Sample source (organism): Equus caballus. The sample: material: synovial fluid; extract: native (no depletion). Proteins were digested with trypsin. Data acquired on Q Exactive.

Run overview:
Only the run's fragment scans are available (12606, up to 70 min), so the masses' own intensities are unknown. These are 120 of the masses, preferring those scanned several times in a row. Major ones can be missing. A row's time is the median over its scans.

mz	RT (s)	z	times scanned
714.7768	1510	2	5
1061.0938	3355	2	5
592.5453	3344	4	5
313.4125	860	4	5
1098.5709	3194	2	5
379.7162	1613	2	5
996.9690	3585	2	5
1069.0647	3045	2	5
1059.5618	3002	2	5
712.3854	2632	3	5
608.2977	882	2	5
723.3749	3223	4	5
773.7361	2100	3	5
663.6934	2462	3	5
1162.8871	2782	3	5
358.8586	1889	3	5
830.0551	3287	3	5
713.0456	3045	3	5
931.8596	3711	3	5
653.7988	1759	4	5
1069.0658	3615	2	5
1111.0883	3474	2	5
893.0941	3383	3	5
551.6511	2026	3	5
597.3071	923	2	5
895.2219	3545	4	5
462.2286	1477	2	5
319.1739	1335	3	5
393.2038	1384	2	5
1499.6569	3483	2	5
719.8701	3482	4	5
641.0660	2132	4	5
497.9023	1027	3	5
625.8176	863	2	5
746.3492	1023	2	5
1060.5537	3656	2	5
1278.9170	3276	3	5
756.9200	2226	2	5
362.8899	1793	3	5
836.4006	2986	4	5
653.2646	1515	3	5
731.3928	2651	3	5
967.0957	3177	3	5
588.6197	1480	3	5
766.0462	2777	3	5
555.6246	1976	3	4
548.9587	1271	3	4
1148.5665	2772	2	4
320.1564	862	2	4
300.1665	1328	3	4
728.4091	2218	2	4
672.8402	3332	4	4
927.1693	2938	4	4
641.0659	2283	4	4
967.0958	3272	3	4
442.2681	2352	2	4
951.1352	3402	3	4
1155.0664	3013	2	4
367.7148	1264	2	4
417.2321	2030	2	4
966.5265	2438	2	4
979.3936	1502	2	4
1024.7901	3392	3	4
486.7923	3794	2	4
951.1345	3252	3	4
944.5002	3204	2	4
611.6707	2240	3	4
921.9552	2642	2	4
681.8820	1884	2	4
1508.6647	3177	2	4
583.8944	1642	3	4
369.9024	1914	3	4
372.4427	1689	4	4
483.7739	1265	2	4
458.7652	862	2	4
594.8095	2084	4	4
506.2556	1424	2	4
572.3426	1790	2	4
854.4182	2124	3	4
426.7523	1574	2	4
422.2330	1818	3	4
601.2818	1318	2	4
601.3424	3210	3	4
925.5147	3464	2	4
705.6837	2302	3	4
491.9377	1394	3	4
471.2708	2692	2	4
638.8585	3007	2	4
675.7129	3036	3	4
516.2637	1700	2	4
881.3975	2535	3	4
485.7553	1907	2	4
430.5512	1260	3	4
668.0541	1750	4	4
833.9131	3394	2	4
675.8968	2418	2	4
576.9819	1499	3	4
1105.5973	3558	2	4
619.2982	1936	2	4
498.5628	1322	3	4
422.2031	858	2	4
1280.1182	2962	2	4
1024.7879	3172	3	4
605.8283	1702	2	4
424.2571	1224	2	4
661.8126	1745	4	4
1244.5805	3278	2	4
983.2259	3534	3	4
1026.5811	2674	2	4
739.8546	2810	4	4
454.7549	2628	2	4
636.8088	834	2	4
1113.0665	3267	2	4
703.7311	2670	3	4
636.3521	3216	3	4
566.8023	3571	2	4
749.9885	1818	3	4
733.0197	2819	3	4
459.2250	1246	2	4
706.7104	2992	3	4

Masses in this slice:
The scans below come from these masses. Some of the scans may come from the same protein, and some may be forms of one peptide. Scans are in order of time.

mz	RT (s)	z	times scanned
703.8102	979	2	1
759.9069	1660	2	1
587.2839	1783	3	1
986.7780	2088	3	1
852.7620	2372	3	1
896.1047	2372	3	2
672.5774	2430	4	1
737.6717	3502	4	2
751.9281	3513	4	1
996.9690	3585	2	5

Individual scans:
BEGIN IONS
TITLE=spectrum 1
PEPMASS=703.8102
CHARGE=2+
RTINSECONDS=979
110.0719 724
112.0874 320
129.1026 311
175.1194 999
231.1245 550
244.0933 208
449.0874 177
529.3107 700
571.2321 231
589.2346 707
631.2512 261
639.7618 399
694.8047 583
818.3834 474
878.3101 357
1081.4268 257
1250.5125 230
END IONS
Ranked matches:
* KHGEDC(cam)EPAVSR with a sodium ion in place of a proton (+21.982 Da); the site is not settled, possible
Source protein: Histidine-rich glycoprotein (hrg, A0A915VF08), if the peptide is right
Peak identities:
110.07: imm H
112.09: imm R-NH3
175.12: y1
529.31: y5
571.23: y10²⁺
589.23: b5
631.25: y11-NH3²⁺
639.76: y11²⁺
694.80: p-H2O²⁺
818.38: y7
878.31: b7

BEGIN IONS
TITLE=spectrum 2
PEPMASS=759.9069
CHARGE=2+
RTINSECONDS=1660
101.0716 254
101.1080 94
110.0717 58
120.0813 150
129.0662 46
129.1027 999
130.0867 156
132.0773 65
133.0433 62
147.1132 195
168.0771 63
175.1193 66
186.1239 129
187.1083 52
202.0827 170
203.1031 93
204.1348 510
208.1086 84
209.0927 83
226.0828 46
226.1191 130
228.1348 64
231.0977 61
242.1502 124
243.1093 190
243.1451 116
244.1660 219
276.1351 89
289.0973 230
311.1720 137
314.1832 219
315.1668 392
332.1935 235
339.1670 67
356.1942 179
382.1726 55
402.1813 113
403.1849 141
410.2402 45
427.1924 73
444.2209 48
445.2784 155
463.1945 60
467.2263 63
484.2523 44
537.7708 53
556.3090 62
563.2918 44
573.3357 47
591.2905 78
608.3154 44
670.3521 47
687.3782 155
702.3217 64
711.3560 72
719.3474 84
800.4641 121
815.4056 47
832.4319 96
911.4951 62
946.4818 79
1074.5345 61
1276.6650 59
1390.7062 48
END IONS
Ranked matches:
* KNSNFQLNQLQGK, confident
Source protein: Serotransferrin (TF, P27425)
Peak identities:
101.07: imm Q
101.11: a1
120.08: imm F
129.10: y1-H2O
130.09: y1-NH3
147.11: y1
186.12: y2-H2O
187.11: y2-NH3
202.08: internal NS
204.13: y2
226.12: b2-NH3
228.13: internal LN
242.15: internal QL
243.11: internal NQ
243.15: b2
276.14: internal FQ
314.18: y3-H2O
315.17: y3-NH3
332.19: y3
356.19: internal QLN
427.19: b4-NH3
444.22: b4
445.28: y4
463.19: internal NSNF
484.25: internal QLNQ
537.77: b9²⁺
556.31: y5-NH3
563.29: a5
573.34: y5
591.29: b5
670.35: y6-NH3
687.38: y6
702.32: b6-NH3
719.35: b6
800.46: y7
815.41: b7-NH3
832.43: b7
911.50: y8-NH3
946.48: b8
1074.53: b9
1276.67: y11
1390.71: y12

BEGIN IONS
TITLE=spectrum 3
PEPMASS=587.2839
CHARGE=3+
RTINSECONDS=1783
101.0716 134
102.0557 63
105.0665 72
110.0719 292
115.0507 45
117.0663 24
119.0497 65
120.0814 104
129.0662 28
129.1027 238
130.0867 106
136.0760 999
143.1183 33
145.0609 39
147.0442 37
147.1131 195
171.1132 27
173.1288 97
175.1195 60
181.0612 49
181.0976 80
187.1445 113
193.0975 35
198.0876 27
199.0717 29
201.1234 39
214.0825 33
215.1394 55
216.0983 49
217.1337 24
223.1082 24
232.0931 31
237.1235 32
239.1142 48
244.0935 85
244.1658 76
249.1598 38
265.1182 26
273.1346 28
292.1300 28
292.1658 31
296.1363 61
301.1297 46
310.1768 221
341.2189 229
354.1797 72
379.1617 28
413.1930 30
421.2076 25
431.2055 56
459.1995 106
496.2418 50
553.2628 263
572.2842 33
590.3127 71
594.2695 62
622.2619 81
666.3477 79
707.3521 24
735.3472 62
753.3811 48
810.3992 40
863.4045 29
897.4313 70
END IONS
Ranked matches:
* YGTHYLQSGSLGGEYK, confident
Source protein: Complement component C7 (C7, A0A9L0TLN0)
Peak identities:
101.07: imm Q
102.06: imm E
110.07: imm H
115.05: internal GG
117.07: internal SG-CO
129.10: y1-H2O
130.09: y1-NH3
136.08: imm Y
143.12: internal LG-CO
145.06: internal SG
147.11: y1
171.11: internal LG
173.13: internal SL-CO
193.10: a2
198.09: internal QS-H2O
201.12: internal SL
214.08: internal SGS-H2O
216.10: internal QS
232.09: internal SGS
239.11: internal TH
244.09: internal GGE
273.13: internal HY-CO
292.17: y2-H2O
296.14: internal GTH
301.13: internal HY
310.18: y2
421.21: y3-H2O
431.21: a4
459.20: b4
496.24: y4
553.26: y5
594.27: a5
622.26: b5
666.35: y6
707.35: a6
735.35: b6
753.38: y7
810.40: y8
863.40: b7
897.43: y9

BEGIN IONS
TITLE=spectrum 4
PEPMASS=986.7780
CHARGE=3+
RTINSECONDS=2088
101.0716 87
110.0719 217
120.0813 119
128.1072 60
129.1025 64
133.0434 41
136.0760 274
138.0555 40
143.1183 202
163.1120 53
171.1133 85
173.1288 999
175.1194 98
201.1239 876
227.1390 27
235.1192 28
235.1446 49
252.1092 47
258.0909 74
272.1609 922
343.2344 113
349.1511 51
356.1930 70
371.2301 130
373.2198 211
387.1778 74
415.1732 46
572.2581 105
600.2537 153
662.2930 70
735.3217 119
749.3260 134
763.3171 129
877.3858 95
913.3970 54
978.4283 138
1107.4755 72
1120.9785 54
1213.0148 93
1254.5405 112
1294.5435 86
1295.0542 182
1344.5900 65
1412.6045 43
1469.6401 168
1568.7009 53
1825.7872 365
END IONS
Ranked matches:
* SIAVYGQYGGHPC(cam)VGSAFETQSC(cam)EPTR, confident
Source protein: Complement component C7 (C7, A0A9L0TLN0)
Peak identities:
101.07: imm Q
110.07: imm H
120.08: imm F
133.04: imm C(cam)
136.08: imm Y
143.12: internal AV-CO
171.11: internal AV
173.13: a2
175.12: y1
201.12: b2
235.12: internal HP
252.11: internal GGH
258.09: internal PC(cam)
272.16: b3
343.23: a4
349.15: internal YGQ
356.19: y3-NH3
371.23: b4
373.22: y3
415.17: internal YGGH
662.29: y5
735.32: y13²⁺
749.33: y6
877.39: y7
913.40: y16²⁺
978.43: y8
1107.48: y9
1213.01: y22²⁺
1254.54: y10
1294.54: y23²⁺
1295.05: y23²⁺ iso1
1412.60: y12
1469.64: y13
1568.70: y14
1825.79: y16

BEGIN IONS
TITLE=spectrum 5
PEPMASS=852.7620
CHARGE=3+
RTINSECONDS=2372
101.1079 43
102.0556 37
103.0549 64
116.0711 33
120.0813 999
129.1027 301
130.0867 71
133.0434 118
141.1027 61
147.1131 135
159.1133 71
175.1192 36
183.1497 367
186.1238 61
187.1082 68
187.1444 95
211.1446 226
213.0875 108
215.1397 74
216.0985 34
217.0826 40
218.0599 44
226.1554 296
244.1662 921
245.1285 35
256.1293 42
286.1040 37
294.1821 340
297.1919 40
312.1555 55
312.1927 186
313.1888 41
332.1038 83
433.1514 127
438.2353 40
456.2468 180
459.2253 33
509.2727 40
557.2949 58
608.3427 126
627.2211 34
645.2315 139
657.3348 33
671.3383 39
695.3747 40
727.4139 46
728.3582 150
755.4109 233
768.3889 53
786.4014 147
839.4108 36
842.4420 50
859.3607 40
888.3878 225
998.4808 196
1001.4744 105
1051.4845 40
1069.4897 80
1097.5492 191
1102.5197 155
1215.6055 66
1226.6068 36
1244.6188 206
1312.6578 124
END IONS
Ranked matches:
* VSSESPKAPDVFPLTIC(cam)GNTPDPK, confident
Source protein: Immunoglobulin heavy constant mu (IGHM, H9GZQ9)
Peak identities:
101.11: imm K
102.06: imm E
120.08: imm F
129.10: y1-H2O
130.09: y1-NH3
133.04: imm C(cam)
147.11: y1
159.11: a2
183.15: internal PL-CO
187.11: b2
187.14: internal LT-CO
211.14: internal PL
213.09: internal PD
215.14: internal LT
216.10: internal NT
217.08: internal SE
218.06: internal C(cam)G
226.16: y2-H2O
244.17: y2
245.13: internal FP
256.13: b3-H2O
294.18: internal PLT-H2O
297.19: internal PKA
312.16: internal PDV
312.19: internal PLT
313.19: internal SPK
332.10: internal C(cam)GN
433.15: internal C(cam)GNT
438.24: y4-H2O
456.25: y4
459.23: internal PDVF
509.27: internal PKAPD
557.29: y5
608.34: internal PKAPDV
671.34: y6
728.36: y7
768.39: b8-H2O
786.40: b8
888.39: y8
998.48: b10
1001.47: y9
1097.55: b11
1102.52: y10
1215.61: y11
1226.61: b12-H2O
1244.62: b12
1312.66: y12

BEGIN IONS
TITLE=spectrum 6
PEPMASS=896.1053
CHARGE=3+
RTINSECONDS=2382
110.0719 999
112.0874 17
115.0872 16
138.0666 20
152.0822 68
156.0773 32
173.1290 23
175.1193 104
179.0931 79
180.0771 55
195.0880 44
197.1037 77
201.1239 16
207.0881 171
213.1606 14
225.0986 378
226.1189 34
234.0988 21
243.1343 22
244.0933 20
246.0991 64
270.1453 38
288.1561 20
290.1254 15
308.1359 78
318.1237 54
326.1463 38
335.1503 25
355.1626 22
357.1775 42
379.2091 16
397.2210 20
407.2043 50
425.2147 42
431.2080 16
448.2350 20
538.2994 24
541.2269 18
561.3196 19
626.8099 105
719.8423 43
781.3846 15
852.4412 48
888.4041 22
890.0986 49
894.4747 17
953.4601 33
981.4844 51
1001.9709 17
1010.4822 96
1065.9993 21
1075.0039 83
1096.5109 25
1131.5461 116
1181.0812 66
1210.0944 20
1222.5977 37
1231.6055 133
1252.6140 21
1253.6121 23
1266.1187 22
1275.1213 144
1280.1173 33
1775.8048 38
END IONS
Ranked matches:
* HSTVLENLPQEADRDEYQLLC(cam)R, confident
Source protein: Serotransferrin (TF, P27425)
Peak identities:
110.07: imm H
112.09: imm R-NH3
173.13: internal TV-CO
175.12: y1
197.10: a2
201.12: internal TV
207.09: b2-H2O
213.16: internal VL
225.10: b2
226.12: internal PQ
243.13: internal LE
244.09: internal EN
270.15: internal STV-H2O
288.16: internal STV
308.14: b3-H2O
318.12: y2-NH3
326.15: b3
335.15: y2
355.16: internal PQE
357.18: internal LEN
397.22: a4
407.20: b4-H2O
425.21: b4
431.21: y3-NH3
448.24: y3
538.30: b5
541.23: internal PQEAD
561.32: y4
626.81: y9²⁺
719.84: y11²⁺
781.38: b7
852.44: y6
888.40: y14-NH3²⁺
890.10: p-H2O³⁺
894.47: b8
953.46: y15²⁺
981.48: y7
1001.97: y16-NH3²⁺
1010.48: y16²⁺
1066.00: y17-H2O²⁺
1075.00: y17²⁺
1096.51: y8
1131.55: y18²⁺
1181.08: y19²⁺
1222.60: y20-H2O²⁺
1231.61: y20²⁺
1252.61: y9
1253.61: y9 iso1
1266.12: y21-H2O²⁺
1275.12: y21²⁺
1775.80: y14-NH3

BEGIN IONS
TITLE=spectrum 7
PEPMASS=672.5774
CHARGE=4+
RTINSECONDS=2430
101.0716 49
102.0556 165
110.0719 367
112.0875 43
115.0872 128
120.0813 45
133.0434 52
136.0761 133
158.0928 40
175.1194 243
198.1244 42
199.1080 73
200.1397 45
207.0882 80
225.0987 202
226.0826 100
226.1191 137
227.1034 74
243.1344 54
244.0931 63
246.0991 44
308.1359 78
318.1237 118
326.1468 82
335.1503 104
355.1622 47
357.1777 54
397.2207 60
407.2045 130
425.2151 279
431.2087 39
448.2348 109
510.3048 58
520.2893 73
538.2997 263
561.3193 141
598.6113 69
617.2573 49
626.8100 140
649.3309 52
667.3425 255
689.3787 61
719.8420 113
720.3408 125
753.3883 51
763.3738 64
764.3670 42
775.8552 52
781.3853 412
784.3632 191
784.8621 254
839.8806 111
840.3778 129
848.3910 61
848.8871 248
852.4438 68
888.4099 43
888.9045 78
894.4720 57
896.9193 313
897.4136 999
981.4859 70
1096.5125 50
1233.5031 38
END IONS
Against scan 6, this peptide measures about 0.99 Da heavier. Shared peaks include scan 6's y2, y3, y4, y6, y7, y8, y9²⁺ and y11²⁺.
Ranked matches:
* HSTVLENLPQ(deam)EADRDEYQLLC(cam)R, probable
* HSTVLENLPQEADRDEYQLLC(cam)R picked at isotope +1, unlikely
Source protein: Serotransferrin (TF, P27425)
Peak identities, assuming the first:
101.07: imm Q
102.06: imm E
110.07: imm H
112.09: imm R-NH3
133.04: imm C(cam)
136.08: imm Y
158.09: y1-NH3
175.12: y1
199.11: internal PQ(deam)-CO
207.09: b2-H2O
225.10: b2
226.08: internal EN-H2O
227.10: internal PQ(deam)
243.13: internal LE
244.09: internal EN
308.14: b3-H2O
318.12: y2-NH3
326.15: b3
335.15: y2
357.18: internal LEN
397.22: a4
407.20: b4-H2O
425.22: b4
431.21: y3-NH3
448.23: y3
510.30: a5
520.29: b5-H2O
538.30: b5
561.32: y4
598.61: y14³⁺
626.81: y9²⁺
649.33: b6-H2O
667.34: b6
689.38: y5
719.84: y11²⁺
720.34: y11²⁺ iso1
753.39: a7
763.37: b7-H2O
775.86: y12-NH3²⁺
781.39: b7
784.36: y12²⁺
784.86: y12²⁺ iso1
839.88: y13-H2O²⁺
840.38: y13-NH3²⁺
848.89: y13²⁺
852.44: y6
888.41: y14-H2O²⁺
888.90: y14-NH3²⁺
894.47: b8
897.41: y14²⁺
981.49: y7
1096.51: y8

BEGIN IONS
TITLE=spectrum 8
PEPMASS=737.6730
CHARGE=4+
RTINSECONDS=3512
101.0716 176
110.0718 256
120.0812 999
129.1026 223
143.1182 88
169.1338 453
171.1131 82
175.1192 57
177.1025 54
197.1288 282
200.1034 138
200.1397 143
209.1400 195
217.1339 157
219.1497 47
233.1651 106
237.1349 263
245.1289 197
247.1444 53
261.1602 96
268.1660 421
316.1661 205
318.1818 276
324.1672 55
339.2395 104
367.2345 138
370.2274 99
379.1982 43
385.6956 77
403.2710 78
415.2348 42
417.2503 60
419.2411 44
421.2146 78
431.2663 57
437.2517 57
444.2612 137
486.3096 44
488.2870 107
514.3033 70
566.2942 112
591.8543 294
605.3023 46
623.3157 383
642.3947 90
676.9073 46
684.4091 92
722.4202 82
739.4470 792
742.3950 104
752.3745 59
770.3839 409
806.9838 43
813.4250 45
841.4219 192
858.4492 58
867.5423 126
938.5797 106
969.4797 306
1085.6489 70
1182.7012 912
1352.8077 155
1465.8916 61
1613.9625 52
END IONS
Ranked matches:
* HVSLEGFAQPVAVFLGIPFAKPPLGSLR, confident
Source protein: Carboxylic ester hydrolase (LOC100050685, A0A9L0SFT5)
Peak identities:
101.07: imm Q
110.07: imm H
120.08: imm F
143.12: internal VA-CO
169.13: internal PV-CO
171.11: internal VA
175.12: y1
197.13: internal PV
200.10: internal AQ
200.14: internal AK
209.14: a2
217.13: internal PF-CO
219.15: internal VF-CO
233.17: internal FL-CO
237.13: b2
245.13: internal PF
247.14: internal VF
261.16: internal FL
268.17: internal PVA
316.17: internal PFA
318.18: internal AVF
324.17: b3
367.23: internal PVAV
370.23: y7²⁺
385.70: b7²⁺
415.23: y4-NH3
417.25: internal VAVF
419.24: b4-H2O
421.21: b8²⁺
431.27: internal AVFL
437.25: b4
444.26: internal PFAK
514.30: internal PVAVF
566.29: b5
591.85: y11²⁺
605.30: b6-H2O
623.32: b6
642.39: y6
676.91: y13²⁺
722.42: y7-NH3
739.45: y7
752.37: b7-H2O
770.38: b7
806.98: y15²⁺
813.43: a8
841.42: b8
867.54: y8
938.58: y9
969.48: b9
1085.65: y10
1182.70: y11
1352.81: y13
1465.89: y14

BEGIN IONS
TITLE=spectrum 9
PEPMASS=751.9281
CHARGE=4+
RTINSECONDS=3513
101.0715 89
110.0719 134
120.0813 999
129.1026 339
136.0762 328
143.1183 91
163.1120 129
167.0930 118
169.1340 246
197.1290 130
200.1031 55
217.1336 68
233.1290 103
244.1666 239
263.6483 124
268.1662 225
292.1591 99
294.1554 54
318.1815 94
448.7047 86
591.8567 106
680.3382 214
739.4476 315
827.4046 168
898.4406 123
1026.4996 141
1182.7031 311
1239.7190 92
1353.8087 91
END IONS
Ranked matches:
* (cam)-HVSLEGFAQPVAVFLGIPFAKPPLGSLR, unlikely
* H(cam)VSLEGFAQPVAVFLGIPFAKPPLGSLR, unlikely
Source protein: Carboxylic ester hydrolase (LOC100050685, A0A9L0SFT5), if the peptide is right
Peak identities, assuming the first:
101.07: imm Q
110.07: imm H
120.08: imm F
167.09: a1
169.13: internal PV-CO
197.13: internal PV
200.10: internal AQ
268.17: internal PVA
294.16: b2
318.18: internal AVF
591.86: y11²⁺
680.34: b6
739.45: y7
827.40: b7
898.44: b8
1026.50: b9
1182.70: y11

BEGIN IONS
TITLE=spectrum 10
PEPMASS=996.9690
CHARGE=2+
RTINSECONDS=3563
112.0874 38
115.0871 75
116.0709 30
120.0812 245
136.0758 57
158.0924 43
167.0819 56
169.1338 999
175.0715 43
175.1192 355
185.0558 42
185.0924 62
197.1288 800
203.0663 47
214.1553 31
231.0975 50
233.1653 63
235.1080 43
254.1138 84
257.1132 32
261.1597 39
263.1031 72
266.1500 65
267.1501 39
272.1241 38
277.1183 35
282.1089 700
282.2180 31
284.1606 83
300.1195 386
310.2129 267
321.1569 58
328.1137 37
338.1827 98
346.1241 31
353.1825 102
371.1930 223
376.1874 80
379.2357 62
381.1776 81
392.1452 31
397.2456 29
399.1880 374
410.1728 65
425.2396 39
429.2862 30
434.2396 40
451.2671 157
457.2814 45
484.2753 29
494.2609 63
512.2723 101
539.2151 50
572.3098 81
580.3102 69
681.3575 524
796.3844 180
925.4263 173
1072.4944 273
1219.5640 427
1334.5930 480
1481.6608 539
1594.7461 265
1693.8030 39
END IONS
Ranked matches:
* DSPVLFDFFEDTELYR, confident
Source protein: Histidine-rich glycoprotein (hrg, A0A915VF08)
Peak identities:
112.09: imm R-NH3
120.08: imm F
136.08: imm Y
158.09: y1-NH3
167.08: internal SP-H2O
169.13: internal PV-CO
175.07: a2
175.12: y1
185.06: b2-H2O
185.09: internal SP
197.13: internal PV
203.07: b2
231.10: internal TE
233.17: internal LF-CO
235.11: internal FD-CO
261.16: internal LF
263.10: internal FD
266.15: internal SPV-H2O
272.12: a3
277.12: internal FE
282.11: b3-H2O
284.16: internal SPV
300.12: b3
310.21: internal PVL
321.16: y2-NH3
328.11: internal EDT-H2O
338.18: y2
346.12: internal EDT
371.19: a4
376.19: internal LFD
381.18: b4-H2O
392.15: internal FED
397.25: internal SPVL
399.19: b4
410.17: internal FDF
434.24: y3-NH3
451.27: y3
457.28: internal PVLF
484.28: a5
494.26: b5-H2O
512.27: b5
539.22: internal DFFE
572.31: internal PVLFD
580.31: y4
681.36: y5
796.38: y6
925.43: y7
1072.49: y8
1219.56: y9
1334.59: y10
1481.66: y11
1594.75: y12
1693.80: y13

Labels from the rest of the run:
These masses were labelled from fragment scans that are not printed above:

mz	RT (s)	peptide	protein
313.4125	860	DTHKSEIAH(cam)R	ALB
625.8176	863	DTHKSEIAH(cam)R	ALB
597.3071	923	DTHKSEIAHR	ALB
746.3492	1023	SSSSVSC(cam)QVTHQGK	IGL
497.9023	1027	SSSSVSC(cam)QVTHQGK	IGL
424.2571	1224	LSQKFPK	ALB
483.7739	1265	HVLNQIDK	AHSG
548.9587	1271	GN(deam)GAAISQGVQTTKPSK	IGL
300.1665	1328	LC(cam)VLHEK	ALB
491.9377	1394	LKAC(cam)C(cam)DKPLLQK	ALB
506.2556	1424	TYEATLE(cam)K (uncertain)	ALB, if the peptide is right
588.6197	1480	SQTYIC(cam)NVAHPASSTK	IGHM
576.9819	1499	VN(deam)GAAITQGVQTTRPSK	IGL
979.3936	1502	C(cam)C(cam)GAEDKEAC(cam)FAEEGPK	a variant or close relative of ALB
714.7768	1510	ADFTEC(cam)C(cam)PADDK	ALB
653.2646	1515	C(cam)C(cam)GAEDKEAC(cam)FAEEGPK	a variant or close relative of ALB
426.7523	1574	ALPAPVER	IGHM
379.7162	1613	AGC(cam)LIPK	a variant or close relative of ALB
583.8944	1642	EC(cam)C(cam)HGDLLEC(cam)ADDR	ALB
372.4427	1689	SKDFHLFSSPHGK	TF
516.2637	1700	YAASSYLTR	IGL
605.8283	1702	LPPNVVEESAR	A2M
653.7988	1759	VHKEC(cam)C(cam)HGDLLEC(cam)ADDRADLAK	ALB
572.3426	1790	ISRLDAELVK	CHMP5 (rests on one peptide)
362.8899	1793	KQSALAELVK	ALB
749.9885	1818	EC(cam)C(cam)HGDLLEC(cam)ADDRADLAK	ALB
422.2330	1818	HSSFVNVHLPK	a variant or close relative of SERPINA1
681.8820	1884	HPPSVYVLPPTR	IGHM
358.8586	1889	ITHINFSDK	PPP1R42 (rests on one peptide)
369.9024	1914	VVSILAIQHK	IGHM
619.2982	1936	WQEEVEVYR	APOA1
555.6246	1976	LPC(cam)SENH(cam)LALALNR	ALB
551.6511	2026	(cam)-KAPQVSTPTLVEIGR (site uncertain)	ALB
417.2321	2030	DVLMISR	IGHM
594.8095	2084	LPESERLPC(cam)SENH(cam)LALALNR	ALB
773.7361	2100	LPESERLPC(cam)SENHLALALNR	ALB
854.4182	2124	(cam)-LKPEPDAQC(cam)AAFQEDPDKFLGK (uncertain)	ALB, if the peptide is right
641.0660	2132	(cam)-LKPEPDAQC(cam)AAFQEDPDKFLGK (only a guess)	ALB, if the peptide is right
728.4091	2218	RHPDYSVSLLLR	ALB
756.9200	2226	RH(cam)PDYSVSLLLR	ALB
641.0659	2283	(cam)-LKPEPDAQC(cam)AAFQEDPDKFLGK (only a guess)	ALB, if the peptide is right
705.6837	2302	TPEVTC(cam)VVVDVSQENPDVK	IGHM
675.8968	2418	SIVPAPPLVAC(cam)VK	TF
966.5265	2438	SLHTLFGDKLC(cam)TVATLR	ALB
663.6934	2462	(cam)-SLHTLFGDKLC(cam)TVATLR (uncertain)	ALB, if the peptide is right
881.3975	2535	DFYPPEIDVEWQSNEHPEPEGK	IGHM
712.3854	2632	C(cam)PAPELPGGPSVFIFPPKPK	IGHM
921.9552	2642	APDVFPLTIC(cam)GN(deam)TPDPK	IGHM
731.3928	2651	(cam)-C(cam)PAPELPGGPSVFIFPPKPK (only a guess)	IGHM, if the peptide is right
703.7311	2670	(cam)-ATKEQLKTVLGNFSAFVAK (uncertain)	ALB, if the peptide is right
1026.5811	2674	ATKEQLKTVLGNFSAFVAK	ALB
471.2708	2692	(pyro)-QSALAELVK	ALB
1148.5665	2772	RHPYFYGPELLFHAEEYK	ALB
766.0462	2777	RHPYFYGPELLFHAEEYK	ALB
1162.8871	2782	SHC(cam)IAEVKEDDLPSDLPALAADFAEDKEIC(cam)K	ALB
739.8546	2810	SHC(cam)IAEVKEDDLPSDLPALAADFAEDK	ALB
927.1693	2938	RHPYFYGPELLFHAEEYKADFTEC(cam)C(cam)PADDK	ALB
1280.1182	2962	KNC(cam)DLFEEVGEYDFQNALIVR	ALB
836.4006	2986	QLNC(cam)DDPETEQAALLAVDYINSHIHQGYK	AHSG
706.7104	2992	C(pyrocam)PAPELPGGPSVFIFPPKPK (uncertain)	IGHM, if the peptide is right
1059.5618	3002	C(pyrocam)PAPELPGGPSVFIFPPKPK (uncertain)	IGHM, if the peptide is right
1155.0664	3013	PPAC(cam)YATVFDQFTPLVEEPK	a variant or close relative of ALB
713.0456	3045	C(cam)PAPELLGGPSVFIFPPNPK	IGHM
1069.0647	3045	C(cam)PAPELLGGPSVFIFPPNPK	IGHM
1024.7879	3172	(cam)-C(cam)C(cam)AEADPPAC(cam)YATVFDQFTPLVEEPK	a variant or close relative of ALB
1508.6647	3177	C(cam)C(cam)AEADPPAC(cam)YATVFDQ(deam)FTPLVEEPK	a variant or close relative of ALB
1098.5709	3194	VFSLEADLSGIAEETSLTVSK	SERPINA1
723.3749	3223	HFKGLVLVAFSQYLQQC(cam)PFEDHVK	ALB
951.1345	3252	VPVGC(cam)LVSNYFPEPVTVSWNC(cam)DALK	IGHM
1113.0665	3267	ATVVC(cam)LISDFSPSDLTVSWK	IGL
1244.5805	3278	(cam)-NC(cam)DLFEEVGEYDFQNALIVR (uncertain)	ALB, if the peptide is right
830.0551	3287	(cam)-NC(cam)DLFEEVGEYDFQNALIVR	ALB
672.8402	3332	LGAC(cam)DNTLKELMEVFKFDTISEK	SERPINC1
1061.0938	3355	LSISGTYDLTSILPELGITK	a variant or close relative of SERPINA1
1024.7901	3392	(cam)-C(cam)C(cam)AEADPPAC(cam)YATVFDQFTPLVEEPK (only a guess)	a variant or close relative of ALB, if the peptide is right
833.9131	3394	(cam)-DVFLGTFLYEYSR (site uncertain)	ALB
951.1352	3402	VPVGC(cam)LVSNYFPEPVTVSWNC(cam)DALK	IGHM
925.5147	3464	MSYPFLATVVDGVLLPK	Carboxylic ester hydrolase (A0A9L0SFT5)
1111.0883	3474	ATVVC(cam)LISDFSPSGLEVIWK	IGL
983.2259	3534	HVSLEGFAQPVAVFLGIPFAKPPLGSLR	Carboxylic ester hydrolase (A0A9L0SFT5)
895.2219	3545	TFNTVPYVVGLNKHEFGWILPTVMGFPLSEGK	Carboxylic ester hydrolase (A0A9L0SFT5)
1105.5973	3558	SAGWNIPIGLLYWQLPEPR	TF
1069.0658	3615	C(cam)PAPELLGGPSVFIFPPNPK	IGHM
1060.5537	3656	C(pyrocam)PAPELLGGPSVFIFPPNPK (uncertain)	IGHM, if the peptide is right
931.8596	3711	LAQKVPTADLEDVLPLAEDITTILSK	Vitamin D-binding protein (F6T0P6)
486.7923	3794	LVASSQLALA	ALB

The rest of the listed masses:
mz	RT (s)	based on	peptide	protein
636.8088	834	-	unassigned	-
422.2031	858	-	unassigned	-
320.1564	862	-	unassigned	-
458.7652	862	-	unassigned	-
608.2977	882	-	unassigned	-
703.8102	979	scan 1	KHGEDC(cam)EPAVSR with a sodium ion in place of a proton (+21.982 Da); the site is not settled (only a guess)	hrg, if the peptide is right
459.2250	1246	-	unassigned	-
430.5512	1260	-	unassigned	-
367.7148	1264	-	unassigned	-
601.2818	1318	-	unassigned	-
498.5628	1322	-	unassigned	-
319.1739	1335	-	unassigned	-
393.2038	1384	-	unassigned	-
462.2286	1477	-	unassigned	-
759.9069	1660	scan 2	KNSNFQLNQLQGK	TF
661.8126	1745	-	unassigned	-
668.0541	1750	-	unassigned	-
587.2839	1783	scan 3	YGTHYLQSGSLGGEYK	Complement component C7 (A0A9L0TLN0)
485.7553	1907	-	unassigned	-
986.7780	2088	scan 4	SIAVYGQYGGHPC(cam)VGSAFETQSC(cam)EPTR	Complement component C7 (A0A9L0TLN0)
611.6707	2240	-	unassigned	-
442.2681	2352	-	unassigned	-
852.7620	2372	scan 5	VSSESPKAPDVFPLTIC(cam)GNTPDPK	IGHM
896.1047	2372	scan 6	HSTVLENLPQEADRDEYQLLC(cam)R	TF
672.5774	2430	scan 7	HSTVLENLPQ(deam)EADRDEYQLLC(cam)R	TF
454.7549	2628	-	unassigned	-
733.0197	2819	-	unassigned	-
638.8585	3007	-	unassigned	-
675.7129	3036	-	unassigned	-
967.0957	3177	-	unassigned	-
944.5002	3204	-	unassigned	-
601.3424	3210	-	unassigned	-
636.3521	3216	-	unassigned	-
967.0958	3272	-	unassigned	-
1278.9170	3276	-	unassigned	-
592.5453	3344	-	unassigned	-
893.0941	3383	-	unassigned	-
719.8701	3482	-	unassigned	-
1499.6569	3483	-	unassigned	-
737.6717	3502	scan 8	HVSLEGFAQPVAVFLGIPFAKPPLGSLR	Carboxylic ester hydrolase (A0A9L0SFT5)
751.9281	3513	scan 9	(cam)-HVSLEGFAQPVAVFLGIPFAKPPLGSLR (only a guess)	Carboxylic ester hydrolase (A0A9L0SFT5), if the peptide is right
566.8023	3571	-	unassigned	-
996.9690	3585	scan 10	DSPVLFDFFEDTELYR	hrg

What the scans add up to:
- Scans 2, 6 and 7: 2 peptides of Serotransferrin (TF, P27425). These scans cover residues 119-131 and 228-249 of its 706 residues.
- Scans 3 and 4: 2 peptides of Complement component C7 (C7, A0A9L0TLN0). These scans cover residues 264-290 and 512-527 of its 1056 residues.